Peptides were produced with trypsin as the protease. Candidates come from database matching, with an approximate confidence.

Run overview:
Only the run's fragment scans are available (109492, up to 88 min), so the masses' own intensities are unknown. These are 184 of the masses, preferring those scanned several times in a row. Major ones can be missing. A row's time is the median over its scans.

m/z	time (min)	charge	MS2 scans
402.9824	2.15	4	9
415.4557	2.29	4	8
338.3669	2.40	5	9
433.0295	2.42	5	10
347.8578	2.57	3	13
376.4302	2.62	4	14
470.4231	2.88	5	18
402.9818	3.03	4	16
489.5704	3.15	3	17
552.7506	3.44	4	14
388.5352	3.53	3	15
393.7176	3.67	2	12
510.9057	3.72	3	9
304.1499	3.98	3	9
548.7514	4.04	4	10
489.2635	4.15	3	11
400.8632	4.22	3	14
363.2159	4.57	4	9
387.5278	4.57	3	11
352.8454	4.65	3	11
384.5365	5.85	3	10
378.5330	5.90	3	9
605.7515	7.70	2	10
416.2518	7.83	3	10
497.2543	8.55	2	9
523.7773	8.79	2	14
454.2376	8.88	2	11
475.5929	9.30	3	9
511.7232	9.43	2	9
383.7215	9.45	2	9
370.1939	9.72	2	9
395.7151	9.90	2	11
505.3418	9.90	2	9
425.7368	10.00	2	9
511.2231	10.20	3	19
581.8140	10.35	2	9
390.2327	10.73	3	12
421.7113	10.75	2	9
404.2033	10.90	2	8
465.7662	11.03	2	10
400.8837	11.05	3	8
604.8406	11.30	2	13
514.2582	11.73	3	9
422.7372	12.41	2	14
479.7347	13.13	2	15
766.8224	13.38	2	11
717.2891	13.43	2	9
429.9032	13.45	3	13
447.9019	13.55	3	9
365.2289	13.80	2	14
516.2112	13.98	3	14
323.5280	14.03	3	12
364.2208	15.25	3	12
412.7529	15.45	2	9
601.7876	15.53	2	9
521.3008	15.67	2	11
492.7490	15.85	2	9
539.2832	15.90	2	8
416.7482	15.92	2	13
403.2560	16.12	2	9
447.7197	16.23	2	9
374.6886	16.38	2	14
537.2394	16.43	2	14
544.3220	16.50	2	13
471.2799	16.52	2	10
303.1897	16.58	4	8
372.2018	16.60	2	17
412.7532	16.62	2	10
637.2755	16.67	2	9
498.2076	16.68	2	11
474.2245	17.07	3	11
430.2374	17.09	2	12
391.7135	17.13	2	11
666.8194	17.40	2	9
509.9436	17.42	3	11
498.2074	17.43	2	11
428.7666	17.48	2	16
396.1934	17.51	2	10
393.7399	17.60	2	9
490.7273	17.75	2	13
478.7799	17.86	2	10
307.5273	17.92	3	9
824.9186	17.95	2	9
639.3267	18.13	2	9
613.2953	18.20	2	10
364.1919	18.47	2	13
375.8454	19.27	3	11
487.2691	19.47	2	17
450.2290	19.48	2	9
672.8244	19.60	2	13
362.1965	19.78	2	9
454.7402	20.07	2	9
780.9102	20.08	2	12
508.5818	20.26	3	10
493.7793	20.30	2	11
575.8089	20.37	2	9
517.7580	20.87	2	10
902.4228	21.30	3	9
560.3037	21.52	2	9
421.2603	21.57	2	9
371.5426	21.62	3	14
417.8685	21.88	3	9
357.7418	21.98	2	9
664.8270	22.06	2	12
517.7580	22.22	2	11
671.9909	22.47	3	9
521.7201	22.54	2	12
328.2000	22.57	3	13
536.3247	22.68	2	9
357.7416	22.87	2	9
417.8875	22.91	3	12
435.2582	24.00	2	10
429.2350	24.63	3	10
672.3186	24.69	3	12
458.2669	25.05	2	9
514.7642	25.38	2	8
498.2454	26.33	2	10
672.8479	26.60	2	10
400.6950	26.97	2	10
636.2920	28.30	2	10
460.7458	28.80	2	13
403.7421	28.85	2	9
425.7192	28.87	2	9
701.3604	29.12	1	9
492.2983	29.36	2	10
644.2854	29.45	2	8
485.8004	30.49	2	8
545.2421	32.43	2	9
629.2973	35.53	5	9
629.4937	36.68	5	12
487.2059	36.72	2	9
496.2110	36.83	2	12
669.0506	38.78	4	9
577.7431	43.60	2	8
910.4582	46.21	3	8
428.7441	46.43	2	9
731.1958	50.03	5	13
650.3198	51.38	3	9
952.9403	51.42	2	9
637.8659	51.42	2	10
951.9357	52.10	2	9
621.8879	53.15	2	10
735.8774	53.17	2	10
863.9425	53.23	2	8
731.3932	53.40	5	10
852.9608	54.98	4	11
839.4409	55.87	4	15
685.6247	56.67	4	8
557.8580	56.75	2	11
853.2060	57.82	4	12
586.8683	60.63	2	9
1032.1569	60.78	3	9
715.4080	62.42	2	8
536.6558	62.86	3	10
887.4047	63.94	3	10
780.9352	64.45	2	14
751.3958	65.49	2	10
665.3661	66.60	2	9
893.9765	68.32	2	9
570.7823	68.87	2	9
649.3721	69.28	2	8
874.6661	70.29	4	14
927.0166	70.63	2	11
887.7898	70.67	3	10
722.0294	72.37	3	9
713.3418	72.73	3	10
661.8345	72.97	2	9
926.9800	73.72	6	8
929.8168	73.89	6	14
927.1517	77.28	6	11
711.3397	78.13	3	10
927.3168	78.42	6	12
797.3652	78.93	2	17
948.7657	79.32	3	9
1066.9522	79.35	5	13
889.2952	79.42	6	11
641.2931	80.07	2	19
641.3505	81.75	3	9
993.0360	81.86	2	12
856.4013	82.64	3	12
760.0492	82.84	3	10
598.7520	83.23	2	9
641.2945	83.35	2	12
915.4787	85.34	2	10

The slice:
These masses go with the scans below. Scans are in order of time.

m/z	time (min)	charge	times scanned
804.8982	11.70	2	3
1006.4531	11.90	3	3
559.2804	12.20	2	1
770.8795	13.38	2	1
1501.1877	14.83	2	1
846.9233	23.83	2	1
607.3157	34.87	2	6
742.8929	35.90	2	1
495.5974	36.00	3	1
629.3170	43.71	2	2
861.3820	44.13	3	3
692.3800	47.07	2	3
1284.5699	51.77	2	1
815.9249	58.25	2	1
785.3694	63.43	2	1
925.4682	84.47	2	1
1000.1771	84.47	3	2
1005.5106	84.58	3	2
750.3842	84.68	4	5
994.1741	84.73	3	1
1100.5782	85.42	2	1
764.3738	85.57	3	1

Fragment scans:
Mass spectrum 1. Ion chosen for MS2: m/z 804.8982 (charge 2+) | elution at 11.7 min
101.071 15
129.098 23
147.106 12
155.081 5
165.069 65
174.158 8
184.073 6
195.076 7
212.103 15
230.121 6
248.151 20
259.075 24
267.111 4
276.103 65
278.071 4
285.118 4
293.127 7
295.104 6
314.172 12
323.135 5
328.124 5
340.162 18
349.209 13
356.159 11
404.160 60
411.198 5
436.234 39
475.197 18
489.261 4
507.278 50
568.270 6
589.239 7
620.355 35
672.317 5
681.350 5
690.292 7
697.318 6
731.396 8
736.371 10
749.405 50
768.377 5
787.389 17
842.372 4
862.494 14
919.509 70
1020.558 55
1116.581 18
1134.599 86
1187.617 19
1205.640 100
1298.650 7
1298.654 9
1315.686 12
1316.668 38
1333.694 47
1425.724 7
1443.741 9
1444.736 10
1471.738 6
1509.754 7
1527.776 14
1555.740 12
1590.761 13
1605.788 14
Peaks accounted for: 349.209: y(3) +TTK | 436.234: y(4) +S | 507.278: y(5) +A | 620.355: y(6) +I | 749.405: y(7) +E | 862.494: y(8) +I | 919.509: y(9) +G | 1020.558: y(10) +T | 1134.599: y(11) +N | 1205.640: y(12) +A | 1333.694: y(13) +Q | 276.103: b(2) +M(ox)Q | 404.160: b(3) +Q | 475.197: b(4) +A | 589.239: b(5) +N | 690.292: b(6) +T | 489.261: y(5)-H2O | 731.396: y(7)-H2O | 1116.581: y(11)-H2O | 1187.617: y(12)-H2O | 1315.686: y(13)-H2O | 1316.668: y(13)-NH3 | 1443.741: y(14)-H2O | 1444.736: y(14)-NH3 | 212.103: b(2)-CH4SO | 259.075: b(2)-NH3 | 340.162: b(3)-CH4SO | 411.198: b(4)-CH4SO | 842.372: b(8)-H2O | 314.172: int. EIA | 101.071: Q immonium
Possible identities:
* M(ox)QQANTGIEIASTTK 99%

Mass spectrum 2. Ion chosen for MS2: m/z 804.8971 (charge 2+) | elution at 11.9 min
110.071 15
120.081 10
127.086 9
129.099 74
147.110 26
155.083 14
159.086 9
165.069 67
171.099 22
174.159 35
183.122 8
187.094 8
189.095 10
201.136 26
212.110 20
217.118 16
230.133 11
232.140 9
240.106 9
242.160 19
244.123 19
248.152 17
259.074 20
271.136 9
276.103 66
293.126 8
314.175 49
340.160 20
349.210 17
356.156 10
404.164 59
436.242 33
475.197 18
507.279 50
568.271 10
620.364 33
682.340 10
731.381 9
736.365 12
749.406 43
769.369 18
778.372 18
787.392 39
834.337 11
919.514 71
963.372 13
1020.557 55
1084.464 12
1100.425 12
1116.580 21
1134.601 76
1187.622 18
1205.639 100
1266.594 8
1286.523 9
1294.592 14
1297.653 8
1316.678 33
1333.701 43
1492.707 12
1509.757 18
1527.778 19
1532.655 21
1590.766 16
The same precursor as scan 1 and at about the same time. Shared peaks include scan 1's y(5), y(6), y(7), y(9), y(10), y(11), y(12) and y(13).
Peaks accounted for: 349.210: y(3) +TTK | 436.242: y(4) +S | 507.279: y(5) +A | 620.364: y(6) +I | 749.406: y(7) +E | 919.514: y(9) +GI | 1020.557: y(10) +T | 1134.601: y(11) +N | 1205.639: y(12) +A | 1333.701: y(13) +Q | 731.381: y(14)++ +Q | 276.103: b(2) +M(ox)Q | 404.164: b(3) +Q | 475.197: b(4) +A | 1116.580: y(11)-H2O | 1187.622: y(12)-H2O | 1316.678: y(13)-NH3 | 259.074: b(2)-NH3 | 340.160: b(3)-CH4SO
Possible identities:
* M(ox)QQANTGIEIASTTK 99%

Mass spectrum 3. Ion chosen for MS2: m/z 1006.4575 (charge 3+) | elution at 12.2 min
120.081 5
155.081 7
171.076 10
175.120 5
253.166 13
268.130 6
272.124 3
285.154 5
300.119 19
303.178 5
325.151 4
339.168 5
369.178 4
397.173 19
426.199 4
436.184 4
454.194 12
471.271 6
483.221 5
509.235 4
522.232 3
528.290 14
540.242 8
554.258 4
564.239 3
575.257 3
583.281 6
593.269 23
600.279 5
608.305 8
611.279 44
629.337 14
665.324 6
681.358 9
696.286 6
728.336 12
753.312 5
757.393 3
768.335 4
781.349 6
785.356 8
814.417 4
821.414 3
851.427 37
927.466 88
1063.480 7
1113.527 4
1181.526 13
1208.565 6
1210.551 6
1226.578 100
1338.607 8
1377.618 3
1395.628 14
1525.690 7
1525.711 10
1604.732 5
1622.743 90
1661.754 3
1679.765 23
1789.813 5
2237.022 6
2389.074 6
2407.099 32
Peaks accounted for: 175.120: y(1) +R | 303.178: y(3) +GA | 471.271: y(5) +PA | 528.290: y(6) +G | 629.337: y(7) +T | 757.393: y(8) +Q | 814.417: y(9) +G | 927.466: y(10) +P(ox) | 1113.527: y(12) +GE | 1226.578: y(13) +P(ox) | 1525.690: y(16) +P(ox)GE | 1622.743: y(17) +P | 1679.765: y(18) +G | 2237.022: y(23) | 2407.099: y(25) +P(ox)G | 155.081: b(2) +GP | 268.130: b(3) +P(ox) | 325.151: b(4) +G | 483.221: b(6) +AS | 540.242: b(7) +G | 611.279: b(8) +A | 781.349: b(10) +P(ox)G | 1063.480: b(13) +PQG | 1210.551: b(14) +F | 1338.607: b(15) +Q | 1395.628: b(16) +G | 1208.565: y(13)-H2O | 1604.732: y(17)-H2O | 1661.754: y(18)-H2O | 1789.813: y(19)-H2O | 522.232: b(7)-H2O | 593.269: b(8)-H2O | 1377.618: b(16)-H2O | 583.281: a(8) | 171.076: int. P(ox)G | 300.119: int. P(ox)GE | 339.168: int. PP(ox)GA | 397.173: int. PP(ox)GE | 426.199: int. PP(ox)GAS | 554.258: int. P(ox)GQTGP | 600.279: int. P(ox)GPQGF | 120.081: F immonium
Possible identities:
* GPP(ox)GASGAP(ox)GPQGFQGPP(ox)GEP(ox)GEP(ox)GQTGPAGAR 70%

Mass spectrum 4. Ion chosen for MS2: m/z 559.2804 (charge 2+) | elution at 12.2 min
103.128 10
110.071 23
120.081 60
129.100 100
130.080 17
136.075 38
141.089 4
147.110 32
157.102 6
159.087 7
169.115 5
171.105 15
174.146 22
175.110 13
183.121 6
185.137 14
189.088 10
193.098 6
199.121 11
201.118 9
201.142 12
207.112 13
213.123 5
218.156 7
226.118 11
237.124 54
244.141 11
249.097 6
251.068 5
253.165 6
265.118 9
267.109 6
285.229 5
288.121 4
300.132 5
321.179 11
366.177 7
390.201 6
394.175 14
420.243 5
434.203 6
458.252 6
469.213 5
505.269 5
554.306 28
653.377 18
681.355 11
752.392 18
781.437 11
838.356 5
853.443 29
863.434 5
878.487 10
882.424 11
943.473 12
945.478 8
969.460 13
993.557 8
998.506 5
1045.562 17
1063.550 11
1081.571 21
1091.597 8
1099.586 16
Peaks accounted for: 147.110: y(1) +K | 321.179: y(3) +SS | 420.243: y(4) +V | 681.355: y(6) +NF | 752.392: y(7) +A | 853.443: y(8) +T | 265.118: b(2) +TY | 129.100: y(1)-H2O | 998.506: y(9)-H2O | 237.124: a(2) | 434.203: int. TANF | 120.081: F immonium | 136.075: Y immonium
Possible identities:
* TYTANFVSSK 99%

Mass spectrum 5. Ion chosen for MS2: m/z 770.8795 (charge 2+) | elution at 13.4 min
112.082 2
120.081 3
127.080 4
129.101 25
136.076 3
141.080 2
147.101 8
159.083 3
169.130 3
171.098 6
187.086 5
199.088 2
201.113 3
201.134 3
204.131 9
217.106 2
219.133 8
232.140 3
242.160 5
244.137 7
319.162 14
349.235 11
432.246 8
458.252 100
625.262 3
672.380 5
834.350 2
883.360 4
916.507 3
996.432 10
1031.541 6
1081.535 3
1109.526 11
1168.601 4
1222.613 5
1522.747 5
Peaks accounted for: 204.131: y(2) +GK | 319.162: y(3) +N(deam) | 432.246: y(4) +I | 916.507: y(9) | 1031.541: y(10) +D | 1168.601: y(11) +H | 625.262: b(6) | 883.360: b(9) +GSN | 996.432: b(10) +L | 1109.526: b(11) +I | 1222.613: b(12) +I | 1081.535: a(11)
Possible identities:
* GEVSHDGSNLIIN(deam)GK 98%

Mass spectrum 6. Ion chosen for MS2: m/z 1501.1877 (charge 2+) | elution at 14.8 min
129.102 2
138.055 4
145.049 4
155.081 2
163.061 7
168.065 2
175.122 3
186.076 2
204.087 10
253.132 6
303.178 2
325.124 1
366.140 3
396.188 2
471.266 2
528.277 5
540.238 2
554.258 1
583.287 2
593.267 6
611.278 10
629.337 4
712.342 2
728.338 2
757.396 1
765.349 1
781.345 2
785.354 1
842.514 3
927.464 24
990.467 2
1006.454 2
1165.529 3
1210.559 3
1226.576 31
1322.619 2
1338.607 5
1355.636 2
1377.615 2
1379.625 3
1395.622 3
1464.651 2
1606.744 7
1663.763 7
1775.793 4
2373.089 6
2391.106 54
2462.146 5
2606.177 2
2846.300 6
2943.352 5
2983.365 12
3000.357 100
Peaks accounted for: 303.178: y(3) +GAR | 471.266: y(5) +PA | 629.337: y(7) +TG | 757.396: y(8) +Q | 927.464: y(10) +P(ox)G | 1226.576: y(13) +P(ox)GE | 1355.636: y(14) +E | 1606.744: y(17) +PPG | 1663.763: y(18) +G | 2391.106: y(25) | 2462.146: y(26) +A | 2606.177: y(28) +SG | 155.081: b(2) +GP | 396.188: b(5) +P(ox)GA | 540.238: b(7) +SG | 611.278: b(8) +A | 781.345: b(10) +P(ox)G | 1006.454: b(12) +PQ | 1210.559: b(14) +GF | 1338.607: b(15) +Q | 1395.622: b(16) +G | 1775.793: b(20) | 2373.089: y(25)-H2O | 593.267: b(8)-H2O | 1377.615: b(16)-H2O | 583.287: a(8) | 554.258: int. P(ox)GQTGP
Possible identities:
* GPP(ox)GASGAP(ox)GPQGFQGPPGEP(ox)GEP(ox)GQTGPAGAR 65%

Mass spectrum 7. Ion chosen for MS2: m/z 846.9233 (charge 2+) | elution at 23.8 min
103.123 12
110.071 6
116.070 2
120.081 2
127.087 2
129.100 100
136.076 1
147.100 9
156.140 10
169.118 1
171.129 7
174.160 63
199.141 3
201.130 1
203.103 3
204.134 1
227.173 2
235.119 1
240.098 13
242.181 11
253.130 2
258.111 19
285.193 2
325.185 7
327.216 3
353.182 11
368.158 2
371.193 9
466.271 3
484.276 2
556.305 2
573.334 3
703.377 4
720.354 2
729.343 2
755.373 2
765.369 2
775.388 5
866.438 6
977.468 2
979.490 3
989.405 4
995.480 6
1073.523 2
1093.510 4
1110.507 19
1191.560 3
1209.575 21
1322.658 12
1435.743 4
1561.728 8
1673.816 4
Peaks accounted for: 703.377: y(6) | 866.438: y(7) +Y | 995.480: y(8) +E | 1110.507: y(9) +D | 1209.575: y(10) +V | 1322.658: y(11) +I | 1435.743: y(12) +I | 258.111: b(2) +EQ | 371.193: b(3) +I | 484.276: b(4) +I | 977.468: y(8)-H2O | 1191.560: y(10)-H2O | 240.098: b(2)-H2O | 353.182: b(3)-H2O | 466.271: b(4)-H2O | 136.076: Y immonium
Possible identities:
* EQIIVDEYQNTNVK 99%

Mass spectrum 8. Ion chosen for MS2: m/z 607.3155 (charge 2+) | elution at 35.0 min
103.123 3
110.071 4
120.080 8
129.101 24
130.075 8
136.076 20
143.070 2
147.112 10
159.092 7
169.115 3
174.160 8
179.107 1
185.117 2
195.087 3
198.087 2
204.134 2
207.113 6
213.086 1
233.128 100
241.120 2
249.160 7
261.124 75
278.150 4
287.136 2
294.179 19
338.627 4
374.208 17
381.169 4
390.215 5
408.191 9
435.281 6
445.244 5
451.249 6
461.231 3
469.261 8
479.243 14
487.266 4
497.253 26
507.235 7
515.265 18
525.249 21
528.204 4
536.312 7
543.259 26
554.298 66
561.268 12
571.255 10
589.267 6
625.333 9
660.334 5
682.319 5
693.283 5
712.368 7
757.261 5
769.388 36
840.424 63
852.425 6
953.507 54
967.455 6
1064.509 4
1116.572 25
Peaks accounted for: 147.112: y(1) +K | 294.179: y(2) +F | 554.298: y(4) +PY | 625.333: y(5) +A | 712.368: y(6) +S | 769.388: y(7) +G | 840.424: y(8) +A | 953.507: y(9) +L | 1116.572: y(10) +Y | 261.124: b(2) +PY | 374.208: b(3) +L | 445.244: b(4) +A | 660.334: b(7) +GSA | 129.101: y(1)-H2O | 233.128: a(2) | 287.136: int. AGSA | 408.191: int. PYF | 120.080: F immonium | 136.076: Y immonium
Possible identities:
* PYLAGSAPYFK 99%

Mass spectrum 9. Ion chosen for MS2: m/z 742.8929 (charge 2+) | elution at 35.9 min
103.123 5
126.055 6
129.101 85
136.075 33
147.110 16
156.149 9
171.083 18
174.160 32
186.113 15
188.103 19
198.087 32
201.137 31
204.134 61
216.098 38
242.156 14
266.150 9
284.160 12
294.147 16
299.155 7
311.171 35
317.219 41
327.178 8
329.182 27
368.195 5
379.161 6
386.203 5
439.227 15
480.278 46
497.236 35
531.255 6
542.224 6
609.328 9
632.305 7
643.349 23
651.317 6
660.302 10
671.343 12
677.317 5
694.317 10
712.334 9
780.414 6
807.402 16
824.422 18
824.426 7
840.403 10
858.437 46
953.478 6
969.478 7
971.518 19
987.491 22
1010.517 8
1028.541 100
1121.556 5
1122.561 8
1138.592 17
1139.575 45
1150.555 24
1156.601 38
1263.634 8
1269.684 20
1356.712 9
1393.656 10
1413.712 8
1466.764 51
Peaks accounted for: 204.134: y(2) +GK | 317.219: y(3) +L | 480.278: y(4) +Y | 643.349: y(5) +Y | 858.437: y(7) +NT | 971.518: y(8) +L | 1028.541: y(9) +G | 1156.601: y(10) +Q | 1269.684: y(11) +I | 1356.712: y(12) +S | 216.098: b(2) +QS | 329.182: b(3) +I | 129.101: y(1)-H2O | 1138.592: y(10)-H2O | 1139.575: y(10)-NH3 | 198.087: b(2)-H2O | 311.171: b(3)-H2O | 439.227: b(4)-H2O | 497.236: b(5)-NH3 | 824.426: b(8)-H2O | 987.491: b(9)-H2O | 1150.555: b(10)-H2O | 1263.634: b(11)-H2O | 188.103: a(2) | 379.161: int. NTY | 386.203: int. SIQG | 542.224: int. NTYY | 136.075: Y immonium
Possible identities:
* QSIQGLNTYYLGK 99%

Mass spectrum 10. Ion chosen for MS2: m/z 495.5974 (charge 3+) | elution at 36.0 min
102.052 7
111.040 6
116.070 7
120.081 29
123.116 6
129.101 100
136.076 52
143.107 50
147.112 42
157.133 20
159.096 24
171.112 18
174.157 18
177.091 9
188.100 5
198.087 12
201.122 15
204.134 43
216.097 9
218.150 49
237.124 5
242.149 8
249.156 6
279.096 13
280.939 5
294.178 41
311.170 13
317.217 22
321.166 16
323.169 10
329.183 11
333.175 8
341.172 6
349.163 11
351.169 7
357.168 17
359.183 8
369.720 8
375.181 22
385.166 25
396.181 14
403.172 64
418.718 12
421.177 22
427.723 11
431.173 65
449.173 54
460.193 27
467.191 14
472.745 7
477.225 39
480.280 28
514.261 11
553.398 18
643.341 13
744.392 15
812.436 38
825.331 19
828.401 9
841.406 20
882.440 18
The same neutral mass as scan 9, at another charge and at about the same time. The peaks in common include scan 9's b(2), b(3), y(2), y(3), y(4) and y(5).
Peaks accounted for: 147.112: y(1) +K | 204.134: y(2) +G | 317.217: y(3) +L | 480.280: y(4) +Y | 643.341: y(5) +Y | 744.392: y(6) +T | 216.097: b(2) +QS | 329.183: b(3) +I | 514.261: b(5) +QG | 129.101: y(1)-H2O | 841.406: y(7)-NH3 | 198.087: b(2)-H2O | 311.170: b(3)-H2O | 188.100: a(2) | 136.076: Y immonium
Possible identities:
* QSIQGLNTYYLGK 99%

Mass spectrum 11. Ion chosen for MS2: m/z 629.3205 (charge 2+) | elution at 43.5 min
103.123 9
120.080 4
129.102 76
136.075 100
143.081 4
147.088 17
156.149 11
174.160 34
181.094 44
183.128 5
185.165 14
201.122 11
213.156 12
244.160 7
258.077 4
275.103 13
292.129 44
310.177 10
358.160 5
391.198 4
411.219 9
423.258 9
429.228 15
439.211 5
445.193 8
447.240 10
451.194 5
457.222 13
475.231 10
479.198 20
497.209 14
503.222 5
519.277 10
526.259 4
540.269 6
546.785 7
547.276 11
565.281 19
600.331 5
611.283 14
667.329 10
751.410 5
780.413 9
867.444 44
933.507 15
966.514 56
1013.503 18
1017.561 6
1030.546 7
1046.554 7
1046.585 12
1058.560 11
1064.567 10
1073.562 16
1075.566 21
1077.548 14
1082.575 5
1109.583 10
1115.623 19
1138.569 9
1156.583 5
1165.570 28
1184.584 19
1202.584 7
Peaks accounted for: 310.177: y(2) +YK | 423.258: y(3) +L | 667.329: y(5) +ED | 780.413: y(6) +L | 867.444: y(7) +S | 966.514: y(8) +V | 292.129: b(2) +YQ | 391.198: b(3) +V | 129.102: y(1)-H2O | 1077.548: y(9)-NH3 | 275.103: b(2)-NH3 | 358.160: int. LED | 445.193: int. SLED | 136.075: Y immonium
Possible identities:
* YQVSLEDLYK 99%

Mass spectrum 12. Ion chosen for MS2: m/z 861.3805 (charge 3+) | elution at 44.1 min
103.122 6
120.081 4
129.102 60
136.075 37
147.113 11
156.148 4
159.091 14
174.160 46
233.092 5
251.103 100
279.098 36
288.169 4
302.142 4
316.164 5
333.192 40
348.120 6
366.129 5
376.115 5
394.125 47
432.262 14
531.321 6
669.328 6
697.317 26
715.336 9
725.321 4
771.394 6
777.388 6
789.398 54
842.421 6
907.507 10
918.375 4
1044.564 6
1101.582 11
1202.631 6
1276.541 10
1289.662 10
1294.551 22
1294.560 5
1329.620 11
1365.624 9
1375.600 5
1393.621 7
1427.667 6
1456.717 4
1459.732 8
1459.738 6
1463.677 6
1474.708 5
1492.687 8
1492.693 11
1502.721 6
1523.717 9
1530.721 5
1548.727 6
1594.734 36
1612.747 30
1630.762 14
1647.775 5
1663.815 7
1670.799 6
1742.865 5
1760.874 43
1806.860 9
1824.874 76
Peaks accounted for: 147.113: y(1) +K | 333.192: y(2) +W | 432.262: y(3) +V | 907.507: y(7) | 1044.564: y(8) +H | 1101.582: y(9) +G | 1202.631: y(10) +T | 1289.662: y(11) +S | 1523.717: y(13) +SM(ox) | 1670.799: y(14) +F | 1824.874: y(16) +PG | 279.098: b(2) +DY | 394.125: b(3) +D | 129.102: y(1)-H2O | 316.164: y(2)-NH3 | 1459.732: y(13)-CH4SO | 1663.815: y(15)-CH4SO | 1760.874: y(16)-CH4SO | 1806.860: y(16)-H2O | 376.115: b(3)-H2O | 251.103: a(2) | 366.129: a(3) | 120.081: F immonium | 136.075: Y immonium | 159.091: W immonium
Possible identities:
* DYDYSNPGFSM(ox)STGHFTQVVWK 99%

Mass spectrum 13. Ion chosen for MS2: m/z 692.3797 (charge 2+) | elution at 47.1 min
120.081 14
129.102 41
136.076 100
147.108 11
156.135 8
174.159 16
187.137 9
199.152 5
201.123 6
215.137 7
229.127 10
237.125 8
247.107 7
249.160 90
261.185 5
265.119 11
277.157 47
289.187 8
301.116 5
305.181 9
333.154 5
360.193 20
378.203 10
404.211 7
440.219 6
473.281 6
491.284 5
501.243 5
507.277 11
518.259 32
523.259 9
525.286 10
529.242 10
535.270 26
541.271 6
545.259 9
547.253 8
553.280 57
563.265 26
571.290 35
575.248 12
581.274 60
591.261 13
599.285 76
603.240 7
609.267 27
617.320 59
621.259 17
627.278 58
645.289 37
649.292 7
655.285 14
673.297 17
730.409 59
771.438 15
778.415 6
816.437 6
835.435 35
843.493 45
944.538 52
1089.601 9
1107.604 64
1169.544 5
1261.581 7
Peaks accounted for: 289.187: y(3) +AAK | 404.211: y(4) +D | 518.259: y(5) +N | 617.320: y(6) +V | 730.409: y(7) +I | 843.493: y(8) +L | 944.538: y(9) +T | 1107.604: y(10) +Y | 277.157: b(2) +YL | 440.219: b(3) +Y | 541.271: b(4) +T | 129.102: y(1)-H2O | 201.123: y(2)-NH3 | 1089.601: y(10)-H2O | 523.259: b(4)-H2O | 249.160: a(2) | 215.137: int. TL | 237.125: int. YT-CO | 247.107: int. YT-H2O | 265.119: int. YT | 301.116: int. NDA | 360.193: int. LYT-H2O | 378.203: int. LYT | 491.284: int. LYTL | 136.076: Y immonium
Possible identities:
* YLYTLIVNDAAK 99%

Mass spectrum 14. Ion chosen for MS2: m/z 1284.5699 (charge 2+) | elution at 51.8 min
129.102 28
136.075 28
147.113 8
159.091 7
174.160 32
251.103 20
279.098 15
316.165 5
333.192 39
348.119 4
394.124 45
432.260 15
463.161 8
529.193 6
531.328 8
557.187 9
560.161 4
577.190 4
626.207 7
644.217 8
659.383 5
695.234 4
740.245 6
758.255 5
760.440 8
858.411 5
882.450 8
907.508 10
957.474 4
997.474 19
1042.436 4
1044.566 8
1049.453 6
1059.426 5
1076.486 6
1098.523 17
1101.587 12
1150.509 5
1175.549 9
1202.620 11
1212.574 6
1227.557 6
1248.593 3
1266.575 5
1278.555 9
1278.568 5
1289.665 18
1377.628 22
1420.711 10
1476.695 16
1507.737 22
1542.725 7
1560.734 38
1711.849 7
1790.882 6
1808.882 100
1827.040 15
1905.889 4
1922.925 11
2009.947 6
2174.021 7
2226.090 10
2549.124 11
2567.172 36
Peaks accounted for: 147.113: y(1) +K | 333.192: y(2) +W | 432.260: y(3) +V | 531.328: y(4) +V | 659.383: y(5) +Q | 760.440: y(6) +T | 907.508: y(7) +F | 1044.566: y(8) +H | 1101.587: y(9) +G | 1202.620: y(10) +T | 1289.665: y(11) +S | 1420.711: y(12) +M | 1507.737: y(13) +S | 1711.849: y(15) +GF | 1808.882: y(16) +P | 1922.925: y(17) +N | 2009.947: y(18) +S | 279.098: b(2) +DY | 394.124: b(3) +D | 557.187: b(4) +Y | 644.217: b(5) +S | 758.255: b(6) +N | 129.102: y(1)-H2O | 316.165: y(2)-NH3 | 1790.882: y(16)-H2O | 1905.889: y(17)-NH3 | 626.207: b(5)-H2O | 740.245: b(6)-H2O | 251.103: a(2) | 529.193: a(4) | 136.075: Y immonium | 159.091: W immonium
Possible identities:
* DYDYSNPGFSMSTGHFTQVVWK at M+2 99%

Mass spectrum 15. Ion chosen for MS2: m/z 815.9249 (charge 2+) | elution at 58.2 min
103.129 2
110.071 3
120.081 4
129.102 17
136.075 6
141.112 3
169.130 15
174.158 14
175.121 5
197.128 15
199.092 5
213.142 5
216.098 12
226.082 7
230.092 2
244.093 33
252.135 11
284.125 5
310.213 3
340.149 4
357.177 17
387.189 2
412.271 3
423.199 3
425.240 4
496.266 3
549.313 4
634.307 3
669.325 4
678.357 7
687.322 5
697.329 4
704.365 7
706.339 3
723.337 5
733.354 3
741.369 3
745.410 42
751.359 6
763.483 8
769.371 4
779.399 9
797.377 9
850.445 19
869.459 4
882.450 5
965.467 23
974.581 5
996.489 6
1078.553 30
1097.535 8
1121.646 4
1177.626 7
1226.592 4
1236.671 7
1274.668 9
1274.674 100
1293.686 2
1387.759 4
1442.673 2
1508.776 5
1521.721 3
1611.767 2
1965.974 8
Peaks accounted for: 175.121: y(1) +R | 549.313: y(4) +FNL | 678.357: y(5) +E | 779.399: y(6) +T | 850.445: y(7) +A | 965.467: y(8) +D | 1078.553: y(9) +L | 1177.626: y(10) +V | 1274.674: y(11) +P | 1387.759: y(12) +L | 244.093: b(2) +NE | 357.177: b(3) +L | 226.082: b(2)-H2O | 340.149: b(3)-NH3 | 216.098: a(2) | 197.128: int. PV | 310.213: int. LPV | 425.240: int. PVLD | 120.081: F immonium
Possible identities:
* NELPVLDATEFNLR 99%

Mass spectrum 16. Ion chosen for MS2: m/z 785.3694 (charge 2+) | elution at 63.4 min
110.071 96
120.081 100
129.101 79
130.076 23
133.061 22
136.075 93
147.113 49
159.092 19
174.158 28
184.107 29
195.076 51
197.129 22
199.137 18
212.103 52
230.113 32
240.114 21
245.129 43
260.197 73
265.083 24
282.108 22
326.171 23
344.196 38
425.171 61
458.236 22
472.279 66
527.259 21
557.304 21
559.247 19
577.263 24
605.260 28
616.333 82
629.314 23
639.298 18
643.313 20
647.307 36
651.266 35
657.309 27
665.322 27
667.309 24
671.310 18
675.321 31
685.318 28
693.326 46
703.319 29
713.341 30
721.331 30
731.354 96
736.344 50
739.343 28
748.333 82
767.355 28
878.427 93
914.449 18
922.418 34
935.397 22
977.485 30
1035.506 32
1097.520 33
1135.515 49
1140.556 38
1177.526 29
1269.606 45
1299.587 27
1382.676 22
Peaks accounted for: 639.298: y(4) | 736.344: y(5) +P | 922.418: y(6) +W | 1035.506: y(7) +L | 647.307: b(6) | 136.075: Y immonium | 159.092: W immonium
Possible identities:
* DTGM(ox)ILWPDYWR at M+1 45%

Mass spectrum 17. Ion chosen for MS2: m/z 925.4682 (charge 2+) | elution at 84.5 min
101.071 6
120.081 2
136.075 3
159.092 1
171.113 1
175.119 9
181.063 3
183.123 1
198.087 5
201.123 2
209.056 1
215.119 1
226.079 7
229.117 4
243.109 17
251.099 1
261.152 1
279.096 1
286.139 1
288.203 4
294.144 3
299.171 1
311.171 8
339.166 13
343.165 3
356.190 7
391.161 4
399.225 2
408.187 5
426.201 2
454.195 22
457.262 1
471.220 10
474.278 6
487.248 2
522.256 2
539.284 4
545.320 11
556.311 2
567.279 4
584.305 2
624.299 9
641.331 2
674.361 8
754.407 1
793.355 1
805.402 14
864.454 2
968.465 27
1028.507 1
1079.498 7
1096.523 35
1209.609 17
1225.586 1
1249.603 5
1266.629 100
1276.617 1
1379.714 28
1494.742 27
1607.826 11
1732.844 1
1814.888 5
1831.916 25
Peaks accounted for: 175.119: y(1) +R | 288.203: y(2) +L | 474.278: y(3) +W | 545.320: y(4) +A | 674.361: y(5) +E | 805.402: y(6) +M | 968.465: y(7) +Y | 1096.523: y(8) +Q | 1209.609: y(9) +L | 1266.629: y(10) +G | 1379.714: y(11) +I | 1494.742: y(12) +D | 1607.826: y(13) +L | 243.109: b(2) +QN | 356.190: b(3) +L | 471.220: b(4) +D | 584.305: b(5) +I | 641.331: b(6) +G | 754.407: b(7) +L | 1079.498: y(8)-NH3 | 1249.603: y(10)-NH3 | 339.166: b(3)-NH3 | 454.195: b(4)-NH3 | 567.279: b(5)-NH3 | 624.299: b(6)-NH3 | 864.454: b(8)-H2O | 1028.507: b(9)-NH3 | 101.071: a(1) | 556.311: a(5) | 171.113: int. IG | 201.123: int. LD-CO | 229.117: int. LD | 286.139: int. DIG | 299.171: int. GLQ | 399.225: int. LDIG | 136.075: Y immonium | 159.092: W immonium
Possible identities:
* QNLDIGLQYMEAWLR 99%

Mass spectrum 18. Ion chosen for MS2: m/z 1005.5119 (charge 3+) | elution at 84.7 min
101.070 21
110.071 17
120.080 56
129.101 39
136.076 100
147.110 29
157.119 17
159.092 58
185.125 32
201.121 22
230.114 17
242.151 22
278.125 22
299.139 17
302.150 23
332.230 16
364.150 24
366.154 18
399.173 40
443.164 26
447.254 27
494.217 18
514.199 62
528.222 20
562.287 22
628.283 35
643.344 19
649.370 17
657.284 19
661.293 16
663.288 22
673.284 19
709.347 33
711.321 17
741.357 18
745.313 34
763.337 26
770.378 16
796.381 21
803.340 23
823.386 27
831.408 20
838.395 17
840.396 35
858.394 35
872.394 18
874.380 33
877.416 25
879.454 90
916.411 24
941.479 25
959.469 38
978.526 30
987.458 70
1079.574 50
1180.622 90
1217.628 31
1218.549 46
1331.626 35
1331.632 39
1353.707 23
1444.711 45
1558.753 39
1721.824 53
Peaks accounted for: 332.230: y(3) +GKK | 447.254: y(4) +D | 562.287: y(5) +D | 709.347: y(6) +F | 879.454: y(8) +GL | 978.526: y(9) +V | 1079.574: y(10) +T | 1180.622: y(11) +T | 302.150: b(2) +VW(ox) | 1218.549: b(10) | 1331.626: b(11) +I | 1444.711: b(12) +L | 1558.753: b(13) +N | 1721.824: b(14) +Y | 129.101: y(1)-H2O | 959.469: b(16)-H2O++ | 110.071: H immonium | 120.080: F immonium | 136.076: Y immonium | 159.092: W immonium
Possible identities:
* VW(ox)LSFTHDTDILNYLTTVGLFDDGKK 75%

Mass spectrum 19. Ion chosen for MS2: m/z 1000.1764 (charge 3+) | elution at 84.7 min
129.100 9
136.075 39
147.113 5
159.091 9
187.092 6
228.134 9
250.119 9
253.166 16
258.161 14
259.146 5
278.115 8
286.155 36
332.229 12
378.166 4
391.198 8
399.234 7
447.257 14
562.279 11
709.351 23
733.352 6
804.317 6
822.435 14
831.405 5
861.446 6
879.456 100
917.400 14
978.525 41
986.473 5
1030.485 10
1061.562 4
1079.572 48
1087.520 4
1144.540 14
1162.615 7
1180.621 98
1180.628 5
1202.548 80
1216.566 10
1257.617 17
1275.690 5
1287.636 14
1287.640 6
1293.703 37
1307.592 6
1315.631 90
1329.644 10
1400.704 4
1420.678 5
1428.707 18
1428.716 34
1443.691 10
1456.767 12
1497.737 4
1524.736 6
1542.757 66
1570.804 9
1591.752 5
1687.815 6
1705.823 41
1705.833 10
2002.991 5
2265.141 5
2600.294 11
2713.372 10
Peaks accounted for: 147.113: y(1) +K | 332.229: y(3) +GK | 447.257: y(4) +D | 562.279: y(5) +D | 709.351: y(6) +F | 822.435: y(7) +L | 879.456: y(8) +G | 978.525: y(9) +V | 1079.572: y(10) +T | 1180.621: y(11) +T | 1293.703: y(12) +L | 1456.767: y(13) +Y | 1570.804: y(14) +N | 2265.141: y(20) | 2600.294: y(23) +SFT | 2713.372: y(24) +L | 286.155: b(2) +VW | 986.473: b(8) | 1087.520: b(9) +T | 1202.548: b(10) +D | 1315.631: b(11) +I | 1428.716: b(12) +L | 1542.757: b(13) +N | 1705.823: b(14) +Y | 861.446: y(8)-H2O | 1061.562: y(10)-H2O | 1162.615: y(11)-H2O | 1275.690: y(12)-H2O | 1524.736: b(13)-H2O | 1687.815: b(14)-H2O | 2002.991: b(17)-H2O | 258.161: a(2) | 1287.636: a(11) | 228.134: int. LN | 250.119: int. NY-CO | 278.115: int. NY | 391.198: int. LNY | 136.075: Y immonium | 159.091: W immonium
Possible identities:
* VWLSFTHDTDILNYLTTVGLFDDGKK 99%

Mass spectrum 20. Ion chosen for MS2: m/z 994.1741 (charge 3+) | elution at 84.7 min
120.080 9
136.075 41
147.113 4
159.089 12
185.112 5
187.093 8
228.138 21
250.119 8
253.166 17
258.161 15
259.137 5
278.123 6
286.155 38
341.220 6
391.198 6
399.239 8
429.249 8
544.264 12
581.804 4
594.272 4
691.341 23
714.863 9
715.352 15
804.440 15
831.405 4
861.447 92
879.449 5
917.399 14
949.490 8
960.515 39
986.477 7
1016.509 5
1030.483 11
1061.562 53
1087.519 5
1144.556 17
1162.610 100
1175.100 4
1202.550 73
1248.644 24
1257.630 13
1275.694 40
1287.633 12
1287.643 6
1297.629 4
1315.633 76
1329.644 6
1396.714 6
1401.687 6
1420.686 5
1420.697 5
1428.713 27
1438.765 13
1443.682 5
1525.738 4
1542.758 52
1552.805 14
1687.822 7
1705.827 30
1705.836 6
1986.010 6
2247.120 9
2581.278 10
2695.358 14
Peaks accounted for: nothing assigned
Possible identities: unknown

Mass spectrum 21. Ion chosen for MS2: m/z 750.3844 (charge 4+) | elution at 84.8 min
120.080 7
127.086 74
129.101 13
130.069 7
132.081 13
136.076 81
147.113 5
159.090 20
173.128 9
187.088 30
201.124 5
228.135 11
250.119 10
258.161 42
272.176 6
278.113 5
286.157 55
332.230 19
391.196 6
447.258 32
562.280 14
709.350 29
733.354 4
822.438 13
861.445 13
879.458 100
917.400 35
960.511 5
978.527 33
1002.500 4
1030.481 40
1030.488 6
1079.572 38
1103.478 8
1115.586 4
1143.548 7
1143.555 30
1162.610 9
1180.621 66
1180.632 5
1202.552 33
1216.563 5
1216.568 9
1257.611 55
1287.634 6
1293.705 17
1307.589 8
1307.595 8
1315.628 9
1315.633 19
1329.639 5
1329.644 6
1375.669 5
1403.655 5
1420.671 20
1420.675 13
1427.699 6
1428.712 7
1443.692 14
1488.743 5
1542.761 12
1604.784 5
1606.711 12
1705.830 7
Same neutral mass as scan 19, in a different charge state and at about the same time. The peaks in common include scan 19's y(5), y(6), y(7), y(8), y(9), y(10), y(11) and y(12).
Peaks accounted for: 147.113: y(1) +K | 332.230: y(3) +GK | 447.258: y(4) +D | 562.280: y(5) +D | 709.350: y(6) +F | 822.438: y(7) +L | 879.458: y(8) +G | 978.527: y(9) +V | 1079.572: y(10) +T | 1180.621: y(11) +T | 1293.705: y(12) +L | 286.157: b(2) +VW | 1202.552: b(10) | 1315.633: b(11) +I | 1428.712: b(12) +L | 1542.761: b(13) +N | 1705.830: b(14) +Y | 129.101: y(1)-H2O | 861.445: y(8)-H2O | 960.511: y(9)-H2O | 1162.610: y(11)-H2O | 1002.500: b(17)-NH3++ | 258.161: a(2) | 1287.634: a(11) | 173.128: int. LS-CO | 201.124: int. LS | 228.135: int. LN | 250.119: int. NY-CO | 278.113: int. NY | 391.196: int. LNY | 120.080: F immonium | 136.076: Y immonium | 159.090: W immonium
Possible identities:
* VWLSFTHDTDILNYLTTVGLFDDGKK 99%

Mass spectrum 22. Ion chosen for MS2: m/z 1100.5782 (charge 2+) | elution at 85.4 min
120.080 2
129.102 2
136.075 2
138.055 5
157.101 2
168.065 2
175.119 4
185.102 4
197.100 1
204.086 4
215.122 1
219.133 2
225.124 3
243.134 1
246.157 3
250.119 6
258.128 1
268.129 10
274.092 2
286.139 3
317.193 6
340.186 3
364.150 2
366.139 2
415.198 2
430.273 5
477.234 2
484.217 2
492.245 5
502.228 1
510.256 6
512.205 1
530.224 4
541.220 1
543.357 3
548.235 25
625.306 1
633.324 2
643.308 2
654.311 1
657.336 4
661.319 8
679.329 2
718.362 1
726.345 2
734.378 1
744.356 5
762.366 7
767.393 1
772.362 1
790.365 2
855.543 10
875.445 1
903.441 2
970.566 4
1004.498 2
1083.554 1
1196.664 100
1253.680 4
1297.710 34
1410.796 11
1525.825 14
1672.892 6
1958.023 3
Peaks accounted for: 175.119: y(1) +R | 246.157: y(2) +A | 317.193: y(3) +A | 430.273: y(4) +L | 543.357: y(5) +L | 855.543: y(8) +AQL | 970.566: y(9) +D | 1196.664: y(11) +PE | 1297.710: y(12) +T | 1410.796: y(13) +L | 1525.825: y(14) +D | 1672.892: y(15) +F | 1958.023: y(18) +PST | 243.134: b(2) +(ac)-SL | 340.186: b(3) +P | 790.365: b(7) | 903.441: b(8) +L | 1004.498: b(9) +T | 225.124: b(2)-H2O | 510.256: b(5)-H2O | 762.366: a(7) | 875.445: a(8) | 268.129: int. PST-H2O | 286.139: int. PST | 364.150: int. TFD | 477.234: int. TFDL | 548.235: int. PSTFD | 654.311: int. PEDAQL | 661.319: int. PSTFDL | 120.080: F immonium
Possible identities:
* (ac)-SLPSTFDLTPEDAQLLLAAR 99%

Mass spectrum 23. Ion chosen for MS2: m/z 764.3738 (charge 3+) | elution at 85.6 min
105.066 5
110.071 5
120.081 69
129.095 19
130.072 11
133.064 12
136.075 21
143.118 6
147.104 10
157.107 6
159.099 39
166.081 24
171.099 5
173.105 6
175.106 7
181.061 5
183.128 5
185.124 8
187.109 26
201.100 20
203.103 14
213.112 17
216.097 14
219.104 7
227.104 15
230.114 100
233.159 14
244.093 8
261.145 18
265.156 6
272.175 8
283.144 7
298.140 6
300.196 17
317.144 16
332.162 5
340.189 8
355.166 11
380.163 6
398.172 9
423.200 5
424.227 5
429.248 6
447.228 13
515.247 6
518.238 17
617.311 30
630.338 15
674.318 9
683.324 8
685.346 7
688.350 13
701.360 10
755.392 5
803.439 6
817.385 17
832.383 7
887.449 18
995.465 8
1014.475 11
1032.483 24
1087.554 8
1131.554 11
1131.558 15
Peaks accounted for: 230.114: y(2) +PN | 317.144: y(3) +S | 518.238: b(4) | 617.311: b(5) +V | 688.350: b(6) +A | 817.385: b(7) +E | 1032.483: b(9) +SQ | 1131.554: b(10) +V | 1014.475: b(9)-H2O | 272.175: a(2) | 332.162: int. IM(ox)A | 380.163: int. FYS-H2O | 398.172: int. FYS | 120.081: F immonium | 136.075: Y immonium
Possible identities:
* WIM(ox)AVAESQVFSVLFYSSPN 90%

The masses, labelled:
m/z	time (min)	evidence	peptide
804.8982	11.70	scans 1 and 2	M(ox)QQANTGIEIASTTK
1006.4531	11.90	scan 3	GPP(ox)GASGAP(ox)GPQGFQGPP(ox)GEP(ox)GEP(ox)GQTGPAGAR (uncertain)
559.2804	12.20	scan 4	TYTANFVSSK
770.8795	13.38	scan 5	GEVSHDGSNLIIN(deam)GK
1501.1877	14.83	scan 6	GPP(ox)GASGAP(ox)GPQGFQGPPGEP(ox)GEP(ox)GQTGPAGAR (uncertain)
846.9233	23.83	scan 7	EQIIVDEYQNTNVK
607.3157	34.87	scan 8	PYLAGSAPYFK
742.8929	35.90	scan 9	QSIQGLNTYYLGK
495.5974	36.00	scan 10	QSIQGLNTYYLGK
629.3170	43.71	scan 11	YQVSLEDLYK
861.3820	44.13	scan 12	DYDYSNPGFSM(ox)STGHFTQVVWK
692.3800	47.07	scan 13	YLYTLIVNDAAK
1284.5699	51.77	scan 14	DYDYSNPGFSMSTGHFTQVVWK at M+2
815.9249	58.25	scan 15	NELPVLDATEFNLR
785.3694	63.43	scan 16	DTGM(ox)ILWPDYWR at M+1 (only a guess)
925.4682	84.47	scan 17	QNLDIGLQYMEAWLR
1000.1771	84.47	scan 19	VWLSFTHDTDILNYLTTVGLFDDGKK
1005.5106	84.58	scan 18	VW(ox)LSFTHDTDILNYLTTVGLFDDGKK (uncertain)
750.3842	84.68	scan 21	VWLSFTHDTDILNYLTTVGLFDDGKK
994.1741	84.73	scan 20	not assigned
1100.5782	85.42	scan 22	(ac)-SLPSTFDLTPEDAQLLLAAR
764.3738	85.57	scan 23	WIM(ox)AVAESQVFSVLFYSSPN